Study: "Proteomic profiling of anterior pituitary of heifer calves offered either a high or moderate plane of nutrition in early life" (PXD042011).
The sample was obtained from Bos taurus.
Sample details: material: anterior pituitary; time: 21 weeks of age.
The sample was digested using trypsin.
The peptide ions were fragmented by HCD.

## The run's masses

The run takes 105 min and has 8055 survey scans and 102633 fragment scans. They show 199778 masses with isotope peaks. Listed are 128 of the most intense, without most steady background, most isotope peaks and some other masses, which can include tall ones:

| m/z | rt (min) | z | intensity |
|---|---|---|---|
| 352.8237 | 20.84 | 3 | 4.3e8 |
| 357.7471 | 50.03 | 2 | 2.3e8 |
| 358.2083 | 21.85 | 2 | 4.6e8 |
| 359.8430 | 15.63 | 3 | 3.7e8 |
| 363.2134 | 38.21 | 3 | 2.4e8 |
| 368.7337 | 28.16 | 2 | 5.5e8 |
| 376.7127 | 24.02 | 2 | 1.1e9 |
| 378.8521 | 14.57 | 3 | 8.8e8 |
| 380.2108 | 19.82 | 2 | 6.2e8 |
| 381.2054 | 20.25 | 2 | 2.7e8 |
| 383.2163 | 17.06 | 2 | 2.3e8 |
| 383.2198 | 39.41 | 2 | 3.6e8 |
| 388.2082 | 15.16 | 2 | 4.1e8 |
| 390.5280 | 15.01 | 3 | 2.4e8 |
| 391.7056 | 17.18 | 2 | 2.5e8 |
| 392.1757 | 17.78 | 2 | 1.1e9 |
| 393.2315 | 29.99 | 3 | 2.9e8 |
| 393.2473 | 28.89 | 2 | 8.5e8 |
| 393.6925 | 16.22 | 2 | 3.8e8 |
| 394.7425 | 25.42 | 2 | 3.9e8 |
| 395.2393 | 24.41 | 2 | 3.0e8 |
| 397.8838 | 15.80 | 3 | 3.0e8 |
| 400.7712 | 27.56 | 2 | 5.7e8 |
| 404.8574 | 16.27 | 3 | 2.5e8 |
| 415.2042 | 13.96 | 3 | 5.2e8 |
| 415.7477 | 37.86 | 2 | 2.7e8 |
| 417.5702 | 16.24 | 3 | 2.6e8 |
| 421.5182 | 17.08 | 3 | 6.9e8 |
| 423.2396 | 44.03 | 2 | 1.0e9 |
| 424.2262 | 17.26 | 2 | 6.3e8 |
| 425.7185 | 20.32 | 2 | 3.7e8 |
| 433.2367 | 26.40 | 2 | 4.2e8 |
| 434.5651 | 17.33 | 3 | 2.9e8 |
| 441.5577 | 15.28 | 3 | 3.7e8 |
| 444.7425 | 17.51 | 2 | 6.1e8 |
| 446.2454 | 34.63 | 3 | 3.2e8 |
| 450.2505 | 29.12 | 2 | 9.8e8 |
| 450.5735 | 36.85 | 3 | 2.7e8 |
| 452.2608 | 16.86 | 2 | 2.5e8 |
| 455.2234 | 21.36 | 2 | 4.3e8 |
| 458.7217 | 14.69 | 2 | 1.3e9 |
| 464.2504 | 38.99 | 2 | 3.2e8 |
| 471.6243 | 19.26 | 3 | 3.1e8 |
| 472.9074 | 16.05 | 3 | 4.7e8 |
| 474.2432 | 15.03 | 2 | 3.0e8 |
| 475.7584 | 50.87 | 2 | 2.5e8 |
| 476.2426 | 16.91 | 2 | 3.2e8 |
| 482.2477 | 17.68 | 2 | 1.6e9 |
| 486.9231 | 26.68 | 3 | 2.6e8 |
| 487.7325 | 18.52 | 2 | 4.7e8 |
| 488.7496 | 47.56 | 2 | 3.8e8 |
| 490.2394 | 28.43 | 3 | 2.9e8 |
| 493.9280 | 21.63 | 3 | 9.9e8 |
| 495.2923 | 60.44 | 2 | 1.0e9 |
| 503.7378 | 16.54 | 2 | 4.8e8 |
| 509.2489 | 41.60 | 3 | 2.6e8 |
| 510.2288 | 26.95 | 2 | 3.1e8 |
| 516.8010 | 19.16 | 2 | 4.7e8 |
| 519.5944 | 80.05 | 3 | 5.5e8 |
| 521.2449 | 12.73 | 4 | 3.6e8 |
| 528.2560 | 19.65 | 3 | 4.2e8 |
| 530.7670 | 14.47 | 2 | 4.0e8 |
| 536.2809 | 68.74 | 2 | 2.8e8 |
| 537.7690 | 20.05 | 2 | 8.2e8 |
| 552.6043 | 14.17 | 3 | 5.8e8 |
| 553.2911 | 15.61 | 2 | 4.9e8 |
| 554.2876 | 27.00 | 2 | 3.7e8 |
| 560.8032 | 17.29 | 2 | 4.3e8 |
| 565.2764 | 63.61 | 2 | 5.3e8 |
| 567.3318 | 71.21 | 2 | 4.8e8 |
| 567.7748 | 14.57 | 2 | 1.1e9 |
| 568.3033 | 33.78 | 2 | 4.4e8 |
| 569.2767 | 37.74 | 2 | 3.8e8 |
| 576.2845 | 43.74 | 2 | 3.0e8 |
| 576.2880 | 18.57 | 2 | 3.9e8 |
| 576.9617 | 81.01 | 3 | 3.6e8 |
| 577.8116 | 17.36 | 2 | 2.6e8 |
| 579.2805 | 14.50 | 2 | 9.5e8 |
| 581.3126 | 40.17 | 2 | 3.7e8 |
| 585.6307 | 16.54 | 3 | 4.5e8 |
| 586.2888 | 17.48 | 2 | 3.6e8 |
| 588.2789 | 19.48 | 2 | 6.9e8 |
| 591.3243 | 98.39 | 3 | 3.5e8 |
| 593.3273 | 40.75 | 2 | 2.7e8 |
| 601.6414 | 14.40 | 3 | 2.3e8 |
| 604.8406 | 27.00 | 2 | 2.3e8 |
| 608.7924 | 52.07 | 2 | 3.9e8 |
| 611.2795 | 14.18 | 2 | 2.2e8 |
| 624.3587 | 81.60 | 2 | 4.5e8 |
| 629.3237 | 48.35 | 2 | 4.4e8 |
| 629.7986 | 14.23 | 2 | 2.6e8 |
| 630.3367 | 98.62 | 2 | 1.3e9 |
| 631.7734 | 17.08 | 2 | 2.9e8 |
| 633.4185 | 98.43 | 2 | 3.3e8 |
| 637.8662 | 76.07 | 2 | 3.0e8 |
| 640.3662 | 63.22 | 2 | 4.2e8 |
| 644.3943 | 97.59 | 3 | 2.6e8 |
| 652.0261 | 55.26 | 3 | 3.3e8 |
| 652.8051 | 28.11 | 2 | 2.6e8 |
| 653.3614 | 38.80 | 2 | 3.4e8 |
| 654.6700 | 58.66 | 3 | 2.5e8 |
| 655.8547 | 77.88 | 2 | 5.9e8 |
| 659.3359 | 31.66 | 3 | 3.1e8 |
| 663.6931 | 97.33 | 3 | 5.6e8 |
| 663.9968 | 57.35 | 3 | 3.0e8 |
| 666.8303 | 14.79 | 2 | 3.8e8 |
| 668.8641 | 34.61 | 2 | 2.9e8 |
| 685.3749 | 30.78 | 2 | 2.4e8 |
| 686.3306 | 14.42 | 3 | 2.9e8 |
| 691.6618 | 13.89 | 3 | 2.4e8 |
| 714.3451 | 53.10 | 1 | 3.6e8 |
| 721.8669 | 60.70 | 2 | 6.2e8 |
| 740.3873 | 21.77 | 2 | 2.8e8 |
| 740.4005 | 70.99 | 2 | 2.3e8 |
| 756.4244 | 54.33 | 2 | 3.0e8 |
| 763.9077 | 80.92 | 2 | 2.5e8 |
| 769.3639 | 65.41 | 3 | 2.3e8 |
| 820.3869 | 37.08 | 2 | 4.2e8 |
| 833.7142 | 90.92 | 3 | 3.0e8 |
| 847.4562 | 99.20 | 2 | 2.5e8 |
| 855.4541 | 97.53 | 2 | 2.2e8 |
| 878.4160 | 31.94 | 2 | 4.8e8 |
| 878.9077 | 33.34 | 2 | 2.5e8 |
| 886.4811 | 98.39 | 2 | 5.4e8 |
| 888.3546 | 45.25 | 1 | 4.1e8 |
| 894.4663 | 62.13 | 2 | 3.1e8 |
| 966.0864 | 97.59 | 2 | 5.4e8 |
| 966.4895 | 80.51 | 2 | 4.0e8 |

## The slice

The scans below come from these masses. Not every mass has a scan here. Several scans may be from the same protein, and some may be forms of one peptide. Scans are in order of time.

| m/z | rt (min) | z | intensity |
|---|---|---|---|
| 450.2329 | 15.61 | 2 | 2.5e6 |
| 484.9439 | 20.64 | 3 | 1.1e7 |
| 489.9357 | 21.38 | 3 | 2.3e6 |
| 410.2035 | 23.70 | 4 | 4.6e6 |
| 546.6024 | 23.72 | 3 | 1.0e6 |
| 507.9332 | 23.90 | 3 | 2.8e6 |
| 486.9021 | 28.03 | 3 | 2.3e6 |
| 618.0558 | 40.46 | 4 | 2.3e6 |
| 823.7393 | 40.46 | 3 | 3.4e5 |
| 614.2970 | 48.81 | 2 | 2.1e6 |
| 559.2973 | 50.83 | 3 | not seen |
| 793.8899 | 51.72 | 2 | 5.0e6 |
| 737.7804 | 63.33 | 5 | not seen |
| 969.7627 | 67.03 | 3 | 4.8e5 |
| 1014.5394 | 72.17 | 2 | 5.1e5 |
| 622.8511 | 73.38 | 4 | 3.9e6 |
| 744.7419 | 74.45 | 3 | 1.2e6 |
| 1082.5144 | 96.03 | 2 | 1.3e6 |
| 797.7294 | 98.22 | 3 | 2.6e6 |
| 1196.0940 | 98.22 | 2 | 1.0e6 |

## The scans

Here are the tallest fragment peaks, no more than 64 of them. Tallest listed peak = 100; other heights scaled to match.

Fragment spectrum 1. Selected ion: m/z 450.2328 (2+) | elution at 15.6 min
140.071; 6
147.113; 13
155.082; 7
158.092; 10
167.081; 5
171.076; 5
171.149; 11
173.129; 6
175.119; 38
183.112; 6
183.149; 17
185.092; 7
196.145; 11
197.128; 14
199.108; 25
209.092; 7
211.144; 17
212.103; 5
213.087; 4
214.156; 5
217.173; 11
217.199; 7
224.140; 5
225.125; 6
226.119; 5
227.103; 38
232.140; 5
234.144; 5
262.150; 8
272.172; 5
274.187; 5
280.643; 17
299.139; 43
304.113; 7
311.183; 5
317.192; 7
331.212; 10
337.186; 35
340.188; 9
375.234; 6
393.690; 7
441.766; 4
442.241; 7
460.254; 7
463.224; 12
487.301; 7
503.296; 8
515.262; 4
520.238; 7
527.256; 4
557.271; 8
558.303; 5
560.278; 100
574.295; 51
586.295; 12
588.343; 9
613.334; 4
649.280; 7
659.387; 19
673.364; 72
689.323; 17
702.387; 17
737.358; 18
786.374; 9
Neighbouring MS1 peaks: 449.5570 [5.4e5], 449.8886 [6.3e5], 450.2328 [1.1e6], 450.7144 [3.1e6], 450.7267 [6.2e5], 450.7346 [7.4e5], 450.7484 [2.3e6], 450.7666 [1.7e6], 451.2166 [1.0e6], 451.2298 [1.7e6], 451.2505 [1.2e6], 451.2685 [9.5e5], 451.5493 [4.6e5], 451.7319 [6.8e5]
Interpreted peaks: 175.119 -> y1 +R; 262.150 -> y2 +S; 463.224 -> y5 +GGS; 560.278 -> y6 +P; 280.643 -> y6(2+); 689.323 -> y7 +E; 786.374 -> y8 +P; 393.690 -> y8(2+); 211.144 -> b2 +LP; 340.188 -> b3 +E; 158.092 -> y1-NH3; 183.149 -> a2; 212.103 -> internal PGG
Proposed peptide: LPEPGGSSR
Probability: 99%
From: Receptor-type tyrosine-protein phosphatase-like N (PTPRN, P56722)

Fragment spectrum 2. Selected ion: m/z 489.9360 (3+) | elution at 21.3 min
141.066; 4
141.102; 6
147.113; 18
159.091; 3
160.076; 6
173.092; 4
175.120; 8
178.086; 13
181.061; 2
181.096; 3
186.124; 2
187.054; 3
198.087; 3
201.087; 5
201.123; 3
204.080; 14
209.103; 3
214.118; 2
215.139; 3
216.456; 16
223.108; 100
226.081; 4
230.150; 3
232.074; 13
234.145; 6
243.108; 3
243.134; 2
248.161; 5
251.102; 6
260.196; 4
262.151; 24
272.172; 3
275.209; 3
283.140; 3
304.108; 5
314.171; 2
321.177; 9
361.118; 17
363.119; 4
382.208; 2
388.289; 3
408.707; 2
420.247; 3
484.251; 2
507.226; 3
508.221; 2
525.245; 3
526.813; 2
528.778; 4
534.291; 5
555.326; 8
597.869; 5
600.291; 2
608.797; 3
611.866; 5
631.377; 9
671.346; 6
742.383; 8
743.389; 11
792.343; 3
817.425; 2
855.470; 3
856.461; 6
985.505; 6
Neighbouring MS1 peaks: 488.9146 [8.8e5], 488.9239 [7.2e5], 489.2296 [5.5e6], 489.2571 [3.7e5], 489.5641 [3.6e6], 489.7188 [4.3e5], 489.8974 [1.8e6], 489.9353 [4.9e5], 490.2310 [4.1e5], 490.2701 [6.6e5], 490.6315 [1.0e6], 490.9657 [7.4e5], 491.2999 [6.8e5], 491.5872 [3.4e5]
Interpreted peaks: 147.113 -> y1 +K; 275.209 -> y2 +K; 388.289 -> y3 +I; 631.377 -> y6 +GAD; 243.108 -> b2 +QN; 525.245 -> b6; 226.081 -> b2-NH3; 507.226 -> b6-H2O; 508.221 -> b6-NH3; 484.251 -> precursor-NH3(3+)
Proposed peptide: QNPGGAVNVGADIKK
Probability: 90%
From: Receptor-type tyrosine-protein phosphatase-like N (PTPRN, P56722)

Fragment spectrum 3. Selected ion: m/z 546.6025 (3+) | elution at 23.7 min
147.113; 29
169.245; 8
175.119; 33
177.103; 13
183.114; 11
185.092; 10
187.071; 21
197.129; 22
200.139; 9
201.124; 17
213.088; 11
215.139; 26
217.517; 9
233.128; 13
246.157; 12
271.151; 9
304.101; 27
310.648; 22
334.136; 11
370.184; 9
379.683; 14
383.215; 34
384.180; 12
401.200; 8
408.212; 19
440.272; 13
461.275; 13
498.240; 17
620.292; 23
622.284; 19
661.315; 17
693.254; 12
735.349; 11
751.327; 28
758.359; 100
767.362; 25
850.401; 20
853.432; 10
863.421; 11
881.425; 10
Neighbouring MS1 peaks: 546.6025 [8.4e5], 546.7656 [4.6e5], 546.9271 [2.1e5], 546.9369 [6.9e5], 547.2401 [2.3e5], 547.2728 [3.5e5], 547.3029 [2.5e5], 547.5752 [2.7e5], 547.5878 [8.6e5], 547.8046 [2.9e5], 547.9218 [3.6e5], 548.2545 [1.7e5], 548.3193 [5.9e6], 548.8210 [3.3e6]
Interpreted peaks: 175.119 -> y1 +R; 246.157 -> y2 +A; 383.215 -> y3 +H; 498.240 -> y4 +D; 661.315 -> y5 +Y; 758.359 -> y6 +P; 379.683 -> y6(2+); 271.151 -> b2 +NR; 408.212 -> b3 +H; 620.292 -> b5 +PD; 310.648 -> b5(2+); 767.362 -> b6 +F; 384.180 -> b6(2+); 853.432 -> y7-H2O; 863.421 -> b7-NH3; 185.092 -> internal PD-CO; 213.088 -> internal PD
Proposed peptide: NRHPDFLPYDHAR
Probability: 99%
From: Receptor-type tyrosine-protein phosphatase-like N (PTPRN, P56722)

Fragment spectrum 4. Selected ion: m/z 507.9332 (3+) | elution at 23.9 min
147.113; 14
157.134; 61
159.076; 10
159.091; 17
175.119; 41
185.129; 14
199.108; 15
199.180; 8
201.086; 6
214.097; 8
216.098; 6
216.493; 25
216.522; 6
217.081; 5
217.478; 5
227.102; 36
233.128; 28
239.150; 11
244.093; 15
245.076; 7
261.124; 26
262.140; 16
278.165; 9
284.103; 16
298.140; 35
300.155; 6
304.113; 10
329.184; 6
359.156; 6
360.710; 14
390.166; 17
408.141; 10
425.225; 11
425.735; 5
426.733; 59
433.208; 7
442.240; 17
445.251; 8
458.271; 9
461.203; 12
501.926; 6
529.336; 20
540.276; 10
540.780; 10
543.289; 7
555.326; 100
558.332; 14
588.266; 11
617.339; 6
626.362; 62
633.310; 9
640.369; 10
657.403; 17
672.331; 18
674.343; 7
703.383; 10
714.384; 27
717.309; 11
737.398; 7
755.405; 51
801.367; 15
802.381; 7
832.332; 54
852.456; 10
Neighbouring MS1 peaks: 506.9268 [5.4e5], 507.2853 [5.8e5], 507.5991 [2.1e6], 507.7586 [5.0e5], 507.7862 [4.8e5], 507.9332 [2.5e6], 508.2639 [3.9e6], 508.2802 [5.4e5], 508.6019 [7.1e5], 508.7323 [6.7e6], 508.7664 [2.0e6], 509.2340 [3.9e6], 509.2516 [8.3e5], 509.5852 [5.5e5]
Interpreted peaks: 175.119 -> y1 +R; 360.710 -> y5(2+); 540.276 -> y8(2+) +TEE; 633.310 -> y10(2+) +AD; 442.240 -> b4; 543.289 -> b5 +T; 672.331 -> b6 +E; 801.367 -> b7 +E; 703.383 -> y5-NH3; 239.150 -> b2-NH3; 501.926 -> precursor-NH3(3+); 540.780 -> y8(2+) M+1
Proposed peptide: VRADTEEFIRER as its M+1 isotope
Probability: 99%
From: Protein PML (PML, A0A3Q1M8R6)

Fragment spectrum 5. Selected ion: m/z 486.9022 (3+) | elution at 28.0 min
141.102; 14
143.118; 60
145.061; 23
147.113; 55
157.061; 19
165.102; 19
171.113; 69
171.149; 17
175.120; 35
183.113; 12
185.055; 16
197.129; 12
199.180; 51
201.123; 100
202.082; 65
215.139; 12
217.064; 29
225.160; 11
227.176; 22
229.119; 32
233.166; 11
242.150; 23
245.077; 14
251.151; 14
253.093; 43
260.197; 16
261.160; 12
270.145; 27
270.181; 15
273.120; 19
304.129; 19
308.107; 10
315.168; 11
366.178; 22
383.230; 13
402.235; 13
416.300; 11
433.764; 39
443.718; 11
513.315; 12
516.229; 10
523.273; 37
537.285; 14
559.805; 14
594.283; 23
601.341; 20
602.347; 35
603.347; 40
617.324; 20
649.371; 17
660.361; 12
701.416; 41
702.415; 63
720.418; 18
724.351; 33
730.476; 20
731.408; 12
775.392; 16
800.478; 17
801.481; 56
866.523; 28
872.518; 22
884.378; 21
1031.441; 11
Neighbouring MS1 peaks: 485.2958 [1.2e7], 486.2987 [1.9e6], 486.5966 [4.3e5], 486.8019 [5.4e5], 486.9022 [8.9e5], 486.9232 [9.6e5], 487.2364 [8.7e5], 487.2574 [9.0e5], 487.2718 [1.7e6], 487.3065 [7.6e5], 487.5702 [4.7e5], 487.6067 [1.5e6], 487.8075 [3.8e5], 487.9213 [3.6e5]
Interpreted peaks: 175.120 -> y1 +R; 523.273 -> y4 +PNH; 724.351 -> y6 +SN; 884.378 -> y7 +C(+57.02); 1031.441 -> y8 +F; 516.229 -> y8(2+); 202.082 -> b2 +SN; 315.168 -> b3 +I; 185.055 -> b2-NH3
Proposed peptide: SNIIFC(+57.02)SNPNHR
Probability: 90%
From: Protein PML (PML, A0A3Q1M8R6)

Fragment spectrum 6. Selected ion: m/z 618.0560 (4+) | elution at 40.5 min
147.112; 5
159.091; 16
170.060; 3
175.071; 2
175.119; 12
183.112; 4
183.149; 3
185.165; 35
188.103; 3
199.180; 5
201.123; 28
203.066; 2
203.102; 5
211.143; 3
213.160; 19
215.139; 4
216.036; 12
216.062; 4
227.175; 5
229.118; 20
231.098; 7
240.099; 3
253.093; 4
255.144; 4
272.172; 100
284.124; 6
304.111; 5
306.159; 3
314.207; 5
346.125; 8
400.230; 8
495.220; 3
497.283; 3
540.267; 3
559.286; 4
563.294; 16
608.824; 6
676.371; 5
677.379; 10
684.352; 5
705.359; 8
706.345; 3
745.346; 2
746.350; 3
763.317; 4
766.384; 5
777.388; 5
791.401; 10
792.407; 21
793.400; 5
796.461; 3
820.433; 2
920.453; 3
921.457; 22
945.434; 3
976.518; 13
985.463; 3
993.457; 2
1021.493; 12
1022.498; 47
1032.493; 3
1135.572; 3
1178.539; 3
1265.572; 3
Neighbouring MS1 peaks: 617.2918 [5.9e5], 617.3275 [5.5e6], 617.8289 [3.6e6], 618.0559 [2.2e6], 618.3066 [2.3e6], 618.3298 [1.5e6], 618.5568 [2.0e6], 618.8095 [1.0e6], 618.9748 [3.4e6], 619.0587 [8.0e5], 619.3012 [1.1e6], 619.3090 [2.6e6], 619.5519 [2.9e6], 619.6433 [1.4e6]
Interpreted peaks: 175.119 -> y1 +R; 272.172 -> y2 +P; 766.384 -> y6; 976.518 -> y8 +PI; 229.118 -> b2 +VE; 945.434 -> b9; 255.144 -> y2-NH3; 559.286 -> y10-NH3(2+); 201.123 -> a2; 304.111 -> internal ESS; 495.220 -> internal IEHD; 705.359 -> internal PIIEHD
Proposed peptide: VESSPSRSDYINASPIIEHDPR
Probability: 90%
From: Receptor-type tyrosine-protein phosphatase-like N (PTPRN, P56722)

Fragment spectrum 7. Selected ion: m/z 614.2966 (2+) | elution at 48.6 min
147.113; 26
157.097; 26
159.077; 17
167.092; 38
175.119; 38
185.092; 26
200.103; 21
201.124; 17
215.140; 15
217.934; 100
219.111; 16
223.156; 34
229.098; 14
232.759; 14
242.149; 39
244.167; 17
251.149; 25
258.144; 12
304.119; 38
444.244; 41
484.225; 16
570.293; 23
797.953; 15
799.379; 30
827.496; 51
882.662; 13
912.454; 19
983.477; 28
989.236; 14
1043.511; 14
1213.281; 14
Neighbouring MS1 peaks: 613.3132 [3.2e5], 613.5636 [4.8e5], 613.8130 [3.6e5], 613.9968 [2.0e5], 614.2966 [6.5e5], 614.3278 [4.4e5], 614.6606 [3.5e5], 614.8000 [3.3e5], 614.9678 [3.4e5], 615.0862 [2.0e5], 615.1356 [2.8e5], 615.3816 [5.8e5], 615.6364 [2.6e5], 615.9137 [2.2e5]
Interpreted peaks: 175.119 -> y1 +R; 799.379 -> y6; 912.454 -> y7 +L; 1043.511 -> y8 +M; 185.092 -> b2 +SP; 157.097 -> a2
Proposed peptide: SPMLTSIYC(+57.02)R
Probability: 90%
From: Protein PML (PML, A0A3Q1M8R6)

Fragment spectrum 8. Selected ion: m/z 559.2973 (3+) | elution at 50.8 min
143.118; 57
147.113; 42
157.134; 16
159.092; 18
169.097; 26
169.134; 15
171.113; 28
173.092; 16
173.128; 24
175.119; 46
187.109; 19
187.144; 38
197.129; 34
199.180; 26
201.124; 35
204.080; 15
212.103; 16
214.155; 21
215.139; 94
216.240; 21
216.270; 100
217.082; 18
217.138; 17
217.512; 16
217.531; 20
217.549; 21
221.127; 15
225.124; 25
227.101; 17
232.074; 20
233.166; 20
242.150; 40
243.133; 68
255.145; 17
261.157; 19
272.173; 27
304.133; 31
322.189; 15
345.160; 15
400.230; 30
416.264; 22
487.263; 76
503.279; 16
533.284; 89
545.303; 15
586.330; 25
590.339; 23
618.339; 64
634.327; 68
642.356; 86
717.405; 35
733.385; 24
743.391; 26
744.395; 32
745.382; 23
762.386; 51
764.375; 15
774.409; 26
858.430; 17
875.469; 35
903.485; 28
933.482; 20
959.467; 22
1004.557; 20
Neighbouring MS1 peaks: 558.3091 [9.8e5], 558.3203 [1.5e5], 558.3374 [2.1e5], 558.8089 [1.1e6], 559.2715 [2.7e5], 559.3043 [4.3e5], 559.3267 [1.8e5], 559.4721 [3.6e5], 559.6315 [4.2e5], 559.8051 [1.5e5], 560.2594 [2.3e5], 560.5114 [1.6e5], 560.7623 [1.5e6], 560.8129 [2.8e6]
Interpreted peaks: 175.119 -> y1 +R; 416.264 -> y3 +LQ; 545.303 -> y4 +E; 642.356 -> y5 +P; 743.391 -> y6 +T; 858.430 -> y7 +D; 959.467 -> y8 +T; 586.330 -> y10(2+) +IV; 618.339 -> b6; 717.405 -> b7 +V; 933.482 -> b9 +TD; 590.339 -> a6
Proposed peptide: GRGFSIVTDTPELQR
Probability: 99%
From: Nebulette (NEBL, A0ABI0P4X0)

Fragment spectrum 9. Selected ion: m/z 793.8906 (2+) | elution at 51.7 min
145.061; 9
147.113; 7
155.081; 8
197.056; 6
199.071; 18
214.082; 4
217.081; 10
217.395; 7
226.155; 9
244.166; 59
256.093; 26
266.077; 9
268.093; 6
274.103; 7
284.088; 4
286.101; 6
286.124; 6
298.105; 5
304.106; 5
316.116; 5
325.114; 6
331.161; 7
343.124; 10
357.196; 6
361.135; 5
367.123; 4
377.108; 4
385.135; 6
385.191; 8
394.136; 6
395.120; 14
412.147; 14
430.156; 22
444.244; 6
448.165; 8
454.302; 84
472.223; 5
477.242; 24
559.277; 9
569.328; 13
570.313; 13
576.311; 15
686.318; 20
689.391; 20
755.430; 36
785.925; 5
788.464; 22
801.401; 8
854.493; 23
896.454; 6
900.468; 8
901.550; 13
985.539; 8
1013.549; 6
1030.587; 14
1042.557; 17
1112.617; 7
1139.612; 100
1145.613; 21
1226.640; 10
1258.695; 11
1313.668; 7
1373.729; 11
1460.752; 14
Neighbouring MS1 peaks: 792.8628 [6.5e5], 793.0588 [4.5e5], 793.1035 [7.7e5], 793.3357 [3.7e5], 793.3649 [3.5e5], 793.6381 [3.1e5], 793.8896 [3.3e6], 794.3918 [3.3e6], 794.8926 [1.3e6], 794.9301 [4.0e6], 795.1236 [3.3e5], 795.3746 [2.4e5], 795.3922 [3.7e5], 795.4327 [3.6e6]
Interpreted peaks: 147.113 -> y1 +K; 244.166 -> y2 +P; 454.302 -> y4 +PL; 569.328 -> y5 +D; 755.430 -> y7 +SV; 854.493 -> y8 +V; 985.539 -> y9 +M; 1042.557 -> y10 +G; 1139.612 -> y11 +P; 570.313 -> y11(2+); 1226.640 -> y12 +S; 1313.668 -> y13 +S; 145.061 -> b2 +GS; 274.103 -> b3 +E; 361.135 -> b4 +S; 448.165 -> b5 +S; 226.155 -> y2-H2O; 256.093 -> b3-H2O; 343.124 -> b4-H2O; 430.156 -> b5-H2O; 155.081 -> internal PG; 199.071 -> internal SE-H2O; 217.081 -> internal SE; 286.124 -> internal PGM; 385.191 -> internal PGMV; 472.223 -> internal PGMVS
Proposed peptide: GSESSPGMVSVDPLPK
Probability: 99%
From: Receptor-type tyrosine-protein phosphatase-like N (PTPRN, P56722)

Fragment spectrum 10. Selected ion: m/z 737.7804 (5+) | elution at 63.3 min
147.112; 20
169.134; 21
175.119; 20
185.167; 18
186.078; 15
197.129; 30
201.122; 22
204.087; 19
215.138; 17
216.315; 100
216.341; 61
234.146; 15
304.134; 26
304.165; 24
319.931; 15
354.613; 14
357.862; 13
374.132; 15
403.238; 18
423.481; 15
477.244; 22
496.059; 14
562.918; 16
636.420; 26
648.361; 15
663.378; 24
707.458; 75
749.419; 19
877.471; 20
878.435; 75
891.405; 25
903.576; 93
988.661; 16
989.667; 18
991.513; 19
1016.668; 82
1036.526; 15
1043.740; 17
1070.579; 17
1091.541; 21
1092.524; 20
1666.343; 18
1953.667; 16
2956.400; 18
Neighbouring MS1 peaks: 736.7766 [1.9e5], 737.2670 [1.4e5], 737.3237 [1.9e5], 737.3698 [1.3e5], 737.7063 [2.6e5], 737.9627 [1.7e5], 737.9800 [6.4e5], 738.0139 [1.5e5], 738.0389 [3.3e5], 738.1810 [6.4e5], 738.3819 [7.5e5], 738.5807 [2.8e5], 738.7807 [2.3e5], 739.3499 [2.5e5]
Interpreted peaks: 175.119 -> y1 +R; 648.361 -> y6; 749.419 -> y7 +T; 877.471 -> y8 +Q; 636.420 -> b6; 707.458 -> b7 +A; 903.576 -> b9 +PV; 1016.668 -> b10 +L; 1070.579 -> b21-NH3(2+); 988.661 -> a10; 989.667 -> a10 M+1
Proposed peptide: RPGIIVAPVLPGAYQQSHSQGYGYMHQTSLSSVR
Probability: 60%
From: Nebulette (NEBL, A0ABI0P4X0), if the peptide is right

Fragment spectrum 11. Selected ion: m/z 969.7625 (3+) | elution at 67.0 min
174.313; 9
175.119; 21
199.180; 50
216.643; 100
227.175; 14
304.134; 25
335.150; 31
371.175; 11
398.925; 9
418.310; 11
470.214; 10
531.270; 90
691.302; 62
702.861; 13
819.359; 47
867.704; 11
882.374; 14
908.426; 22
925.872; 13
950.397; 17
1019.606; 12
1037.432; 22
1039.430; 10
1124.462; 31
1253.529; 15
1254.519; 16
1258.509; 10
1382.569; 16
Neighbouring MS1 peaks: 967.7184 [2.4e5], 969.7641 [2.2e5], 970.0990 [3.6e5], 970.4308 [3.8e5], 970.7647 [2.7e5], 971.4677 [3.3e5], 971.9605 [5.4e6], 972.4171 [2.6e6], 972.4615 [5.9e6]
Interpreted peaks: 175.119 -> y1 +R; 335.150 -> y2 +C(+57.02); 531.270 -> y4 +PV; 691.302 -> y5 +C(+57.02); 819.359 -> y6 +Q; 950.397 -> y7 +M; 1037.432 -> y8 +S; 1124.462 -> y9 +S; 227.175 -> b2 +LL; 199.180 -> a2; 371.175 -> internal LPC(+57.02)
Proposed peptide: LLPC(+57.02)LHTLC(+57.02)SGC(+57.02)LEESSMQC(+57.02)PVC(+57.02)R
Probability: 90%
From: Protein PML (PML, A0A3Q1M8R6)

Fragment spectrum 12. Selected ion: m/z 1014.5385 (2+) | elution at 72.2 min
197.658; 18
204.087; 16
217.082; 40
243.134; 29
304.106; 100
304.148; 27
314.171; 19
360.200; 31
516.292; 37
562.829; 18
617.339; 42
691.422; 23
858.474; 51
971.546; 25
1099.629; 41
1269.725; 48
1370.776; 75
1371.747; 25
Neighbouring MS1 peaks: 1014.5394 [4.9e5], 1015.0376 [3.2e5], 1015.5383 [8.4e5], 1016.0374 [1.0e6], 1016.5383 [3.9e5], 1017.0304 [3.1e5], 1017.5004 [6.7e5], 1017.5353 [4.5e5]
Interpreted peaks: 360.200 -> y3 +GQR; 516.292 -> y5 +GV; 617.339 -> y6 +T; 858.474 -> y8 +LQ; 971.546 -> y9 +I; 1099.629 -> y10 +Q; 1269.725 -> y12 +GL; 1370.776 -> y13 +T; 217.082 -> b2 +SE; 243.134 -> internal EL; 314.171 -> internal LEA
Proposed peptide: SELEAQTGLQILQTGVGQR
Probability: 99%
From: Receptor-type tyrosine-protein phosphatase-like N (PTPRN, P56722)

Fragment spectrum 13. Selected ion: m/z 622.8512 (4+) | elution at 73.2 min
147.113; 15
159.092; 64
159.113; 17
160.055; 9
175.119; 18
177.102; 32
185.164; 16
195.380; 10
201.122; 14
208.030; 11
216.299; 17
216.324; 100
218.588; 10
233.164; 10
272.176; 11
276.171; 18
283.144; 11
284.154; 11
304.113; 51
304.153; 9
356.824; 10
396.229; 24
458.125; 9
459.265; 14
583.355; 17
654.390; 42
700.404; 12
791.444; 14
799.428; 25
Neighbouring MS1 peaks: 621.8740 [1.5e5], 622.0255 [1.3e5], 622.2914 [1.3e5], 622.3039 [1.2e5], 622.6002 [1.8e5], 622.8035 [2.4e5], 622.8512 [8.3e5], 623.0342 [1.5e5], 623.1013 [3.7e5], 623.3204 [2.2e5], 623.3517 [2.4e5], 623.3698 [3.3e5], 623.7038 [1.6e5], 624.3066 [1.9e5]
Interpreted peaks: 175.119 -> y1 +R; 459.265 -> y5; 700.404 -> y7 +LQ; 799.428 -> y14(2+); 583.355 -> b5; 654.390 -> b6 +A; 791.444 -> b7 +H; 396.229 -> b7(2+)
Proposed peptide: VREVVAHVLEQERELLQGVGAR as its M+1 isotope
Probability: 90%
From: Protein PML (PML, A0A3Q1M8R6)

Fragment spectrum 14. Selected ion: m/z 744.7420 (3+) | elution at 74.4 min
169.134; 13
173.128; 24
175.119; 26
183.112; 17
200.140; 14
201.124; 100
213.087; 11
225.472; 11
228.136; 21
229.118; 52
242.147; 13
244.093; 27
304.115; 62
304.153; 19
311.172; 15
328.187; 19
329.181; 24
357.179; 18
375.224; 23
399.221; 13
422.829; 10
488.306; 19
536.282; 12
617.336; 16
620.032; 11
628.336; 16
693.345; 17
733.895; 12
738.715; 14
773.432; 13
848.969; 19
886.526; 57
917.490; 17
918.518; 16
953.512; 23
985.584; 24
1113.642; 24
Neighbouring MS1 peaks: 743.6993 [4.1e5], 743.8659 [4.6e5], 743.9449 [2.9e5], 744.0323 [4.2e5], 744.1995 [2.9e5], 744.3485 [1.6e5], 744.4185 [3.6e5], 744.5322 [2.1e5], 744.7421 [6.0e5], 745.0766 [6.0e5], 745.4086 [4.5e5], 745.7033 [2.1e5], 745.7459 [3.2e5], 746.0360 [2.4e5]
Interpreted peaks: 175.119 -> y1 +R; 848.969 -> y15(2+); 917.490 -> y16(2+) +H; 229.118 -> b2 +EV; 328.187 -> b3 +V; 399.221 -> b4 +A; 536.282 -> b5 +H; 733.895 -> y13-H2O(2+); 617.336 -> b6-H2O; 201.124 -> a2; 228.136 -> internal VGA
Proposed peptide: EVVAHVLEQERELLQGVGAR
Probability: 90%
From: Protein PML (PML, A0A3Q1M8R6)

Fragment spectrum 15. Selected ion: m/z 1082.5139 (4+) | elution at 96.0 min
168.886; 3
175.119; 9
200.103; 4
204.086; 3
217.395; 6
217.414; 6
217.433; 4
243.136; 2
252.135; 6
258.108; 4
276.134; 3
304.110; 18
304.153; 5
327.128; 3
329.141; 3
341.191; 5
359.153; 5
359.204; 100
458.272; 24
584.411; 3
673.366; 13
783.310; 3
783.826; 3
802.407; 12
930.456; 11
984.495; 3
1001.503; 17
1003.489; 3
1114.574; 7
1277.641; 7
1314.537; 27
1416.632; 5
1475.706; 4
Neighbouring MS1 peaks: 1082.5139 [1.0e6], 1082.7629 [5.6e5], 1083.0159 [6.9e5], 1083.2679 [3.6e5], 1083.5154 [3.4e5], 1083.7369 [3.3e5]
Interpreted peaks: 175.119 -> y1 +R; 359.204 -> y3 +PS; 458.272 -> y4 +V; 673.366 -> y6 +SQ; 802.407 -> y7 +E; 930.456 -> y8 +Q; 1001.503 -> y9 +A; 1114.574 -> y10 +L; 1277.641 -> y11 +Y; 1314.537 -> b13; 341.191 -> y3-H2O; 200.103 -> internal AQ; 243.136 -> internal EL; 252.135 -> internal PPG; 258.108 -> internal QE; 276.134 -> internal FQ
Proposed peptide: GMFGAHPGHSYGDPPGPPPAQLFQESELFYLAQESQVPSR as its M+1 isotope
Probability: 90%
From: Receptor-type tyrosine-protein phosphatase-like N (PTPRN, P56722)

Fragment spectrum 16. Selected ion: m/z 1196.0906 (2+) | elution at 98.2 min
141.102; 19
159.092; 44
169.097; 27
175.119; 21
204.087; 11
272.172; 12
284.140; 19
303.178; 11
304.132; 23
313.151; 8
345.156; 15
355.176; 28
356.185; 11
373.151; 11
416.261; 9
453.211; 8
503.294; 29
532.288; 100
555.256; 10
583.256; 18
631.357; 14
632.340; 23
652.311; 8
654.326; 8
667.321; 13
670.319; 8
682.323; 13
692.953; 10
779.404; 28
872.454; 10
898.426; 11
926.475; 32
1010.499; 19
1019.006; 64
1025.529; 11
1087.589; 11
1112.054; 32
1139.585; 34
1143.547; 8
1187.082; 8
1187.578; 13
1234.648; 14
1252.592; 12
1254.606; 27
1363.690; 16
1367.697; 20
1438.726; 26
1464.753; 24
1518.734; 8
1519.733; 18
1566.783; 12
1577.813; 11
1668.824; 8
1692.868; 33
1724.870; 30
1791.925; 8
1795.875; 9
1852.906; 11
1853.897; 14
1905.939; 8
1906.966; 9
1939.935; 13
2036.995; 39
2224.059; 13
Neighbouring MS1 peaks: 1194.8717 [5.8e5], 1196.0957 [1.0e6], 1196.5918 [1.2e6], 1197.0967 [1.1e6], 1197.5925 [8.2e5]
Interpreted peaks: 175.119 -> y1 +R; 303.178 -> y2 +Q; 416.261 -> y3 +L; 503.294 -> y4 +S; 632.340 -> y5 +E; 779.404 -> y6 +F; 926.475 -> y7 +F; 1025.529 -> y8 +V; 1139.585 -> y9 +N; 1254.606 -> y10 +D; 1367.697 -> y11 +L; 1438.726 -> y12 +A; 1566.783 -> y13 +Q; 1724.870 -> y15 +GT; 1795.875 -> y16 +A; 1852.906 -> y17 +G; 1939.935 -> y18 +S; 2036.995 -> y19 +P; 1019.006 -> y19(2+); 1112.054 -> y20(2+) +W; 169.097 -> b2 +AP; 355.176 -> b3 +W; 667.321 -> b7; 1252.592 -> b13; 1010.499 -> y19-NH3(2+); 141.102 -> a2; 1187.082 -> precursor-H2O(2+); 1187.578 -> precursor-NH3(2+); 284.140 -> internal PW; 313.151 -> internal PSGA; 159.092 -> imm. W; 1853.897 -> y17 M+1
Proposed peptide: APWPSGAGTQALDNVFFESLQR
Probability: 99%
From: Protein PML (PML, A0A3Q1M8R6)

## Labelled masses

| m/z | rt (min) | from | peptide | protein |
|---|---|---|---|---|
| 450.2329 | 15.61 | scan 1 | LPEPGGSSR | PTPRN |
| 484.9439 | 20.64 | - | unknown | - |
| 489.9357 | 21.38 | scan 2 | QNPGGAVNVGADIKK | PTPRN |
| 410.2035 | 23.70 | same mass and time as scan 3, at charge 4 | NRHPDFLPYDHAR | PTPRN |
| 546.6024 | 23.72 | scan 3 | NRHPDFLPYDHAR | PTPRN |
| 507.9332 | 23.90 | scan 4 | VRADTEEFIRER as its M+1 isotope | PML |
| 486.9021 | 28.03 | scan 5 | SNIIFC(+57.02)SNPNHR | PML |
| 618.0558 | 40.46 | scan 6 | VESSPSRSDYINASPIIEHDPR | PTPRN |
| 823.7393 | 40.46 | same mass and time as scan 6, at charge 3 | VESSPSRSDYINASPIIEHDPR | PTPRN |
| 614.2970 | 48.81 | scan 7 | SPMLTSIYC(+57.02)R | PML |
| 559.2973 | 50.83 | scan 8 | GRGFSIVTDTPELQR | NEBL |
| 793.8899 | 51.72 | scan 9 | GSESSPGMVSVDPLPK | PTPRN |
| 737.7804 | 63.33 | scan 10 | RPGIIVAPVLPGAYQQSHSQGYGYMHQTSLSSVR (uncertain) | NEBL, if the peptide is right |
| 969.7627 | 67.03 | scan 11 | LLPC(+57.02)LHTLC(+57.02)SGC(+57.02)LEESSMQC(+57.02)PVC(+57.02)R | PML |
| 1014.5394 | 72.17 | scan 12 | SELEAQTGLQILQTGVGQR | PTPRN |
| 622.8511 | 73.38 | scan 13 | VREVVAHVLEQERELLQGVGAR as its M+1 isotope | PML |
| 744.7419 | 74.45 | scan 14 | EVVAHVLEQERELLQGVGAR | PML |
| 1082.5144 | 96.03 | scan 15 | GMFGAHPGHSYGDPPGPPPAQLFQESELFYLAQESQVPSR as its M+1 isotope | PTPRN |
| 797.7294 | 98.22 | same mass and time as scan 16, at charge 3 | APWPSGAGTQALDNVFFESLQR | PML |
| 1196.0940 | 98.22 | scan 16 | APWPSGAGTQALDNVFFESLQR | PML |

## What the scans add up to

- Scans 1, 2, 3, 6, 9, 12 and 15: 7 peptides of Receptor-type tyrosine-protein phosphatase-like N (PTPRN, P56722). These scans cover residues 222-237, 251-290, 296-304, 373-387, 539-557, 738-750 and 755-776 of its 979 residues.
- Scans 4, 5, 7, 11, 13, 14 and 16: 7 peptides of Protein PML (PML, A0A3Q1M8R6). These scans cover residues 69-114, 184-205 and 271-304 of its 871 residues.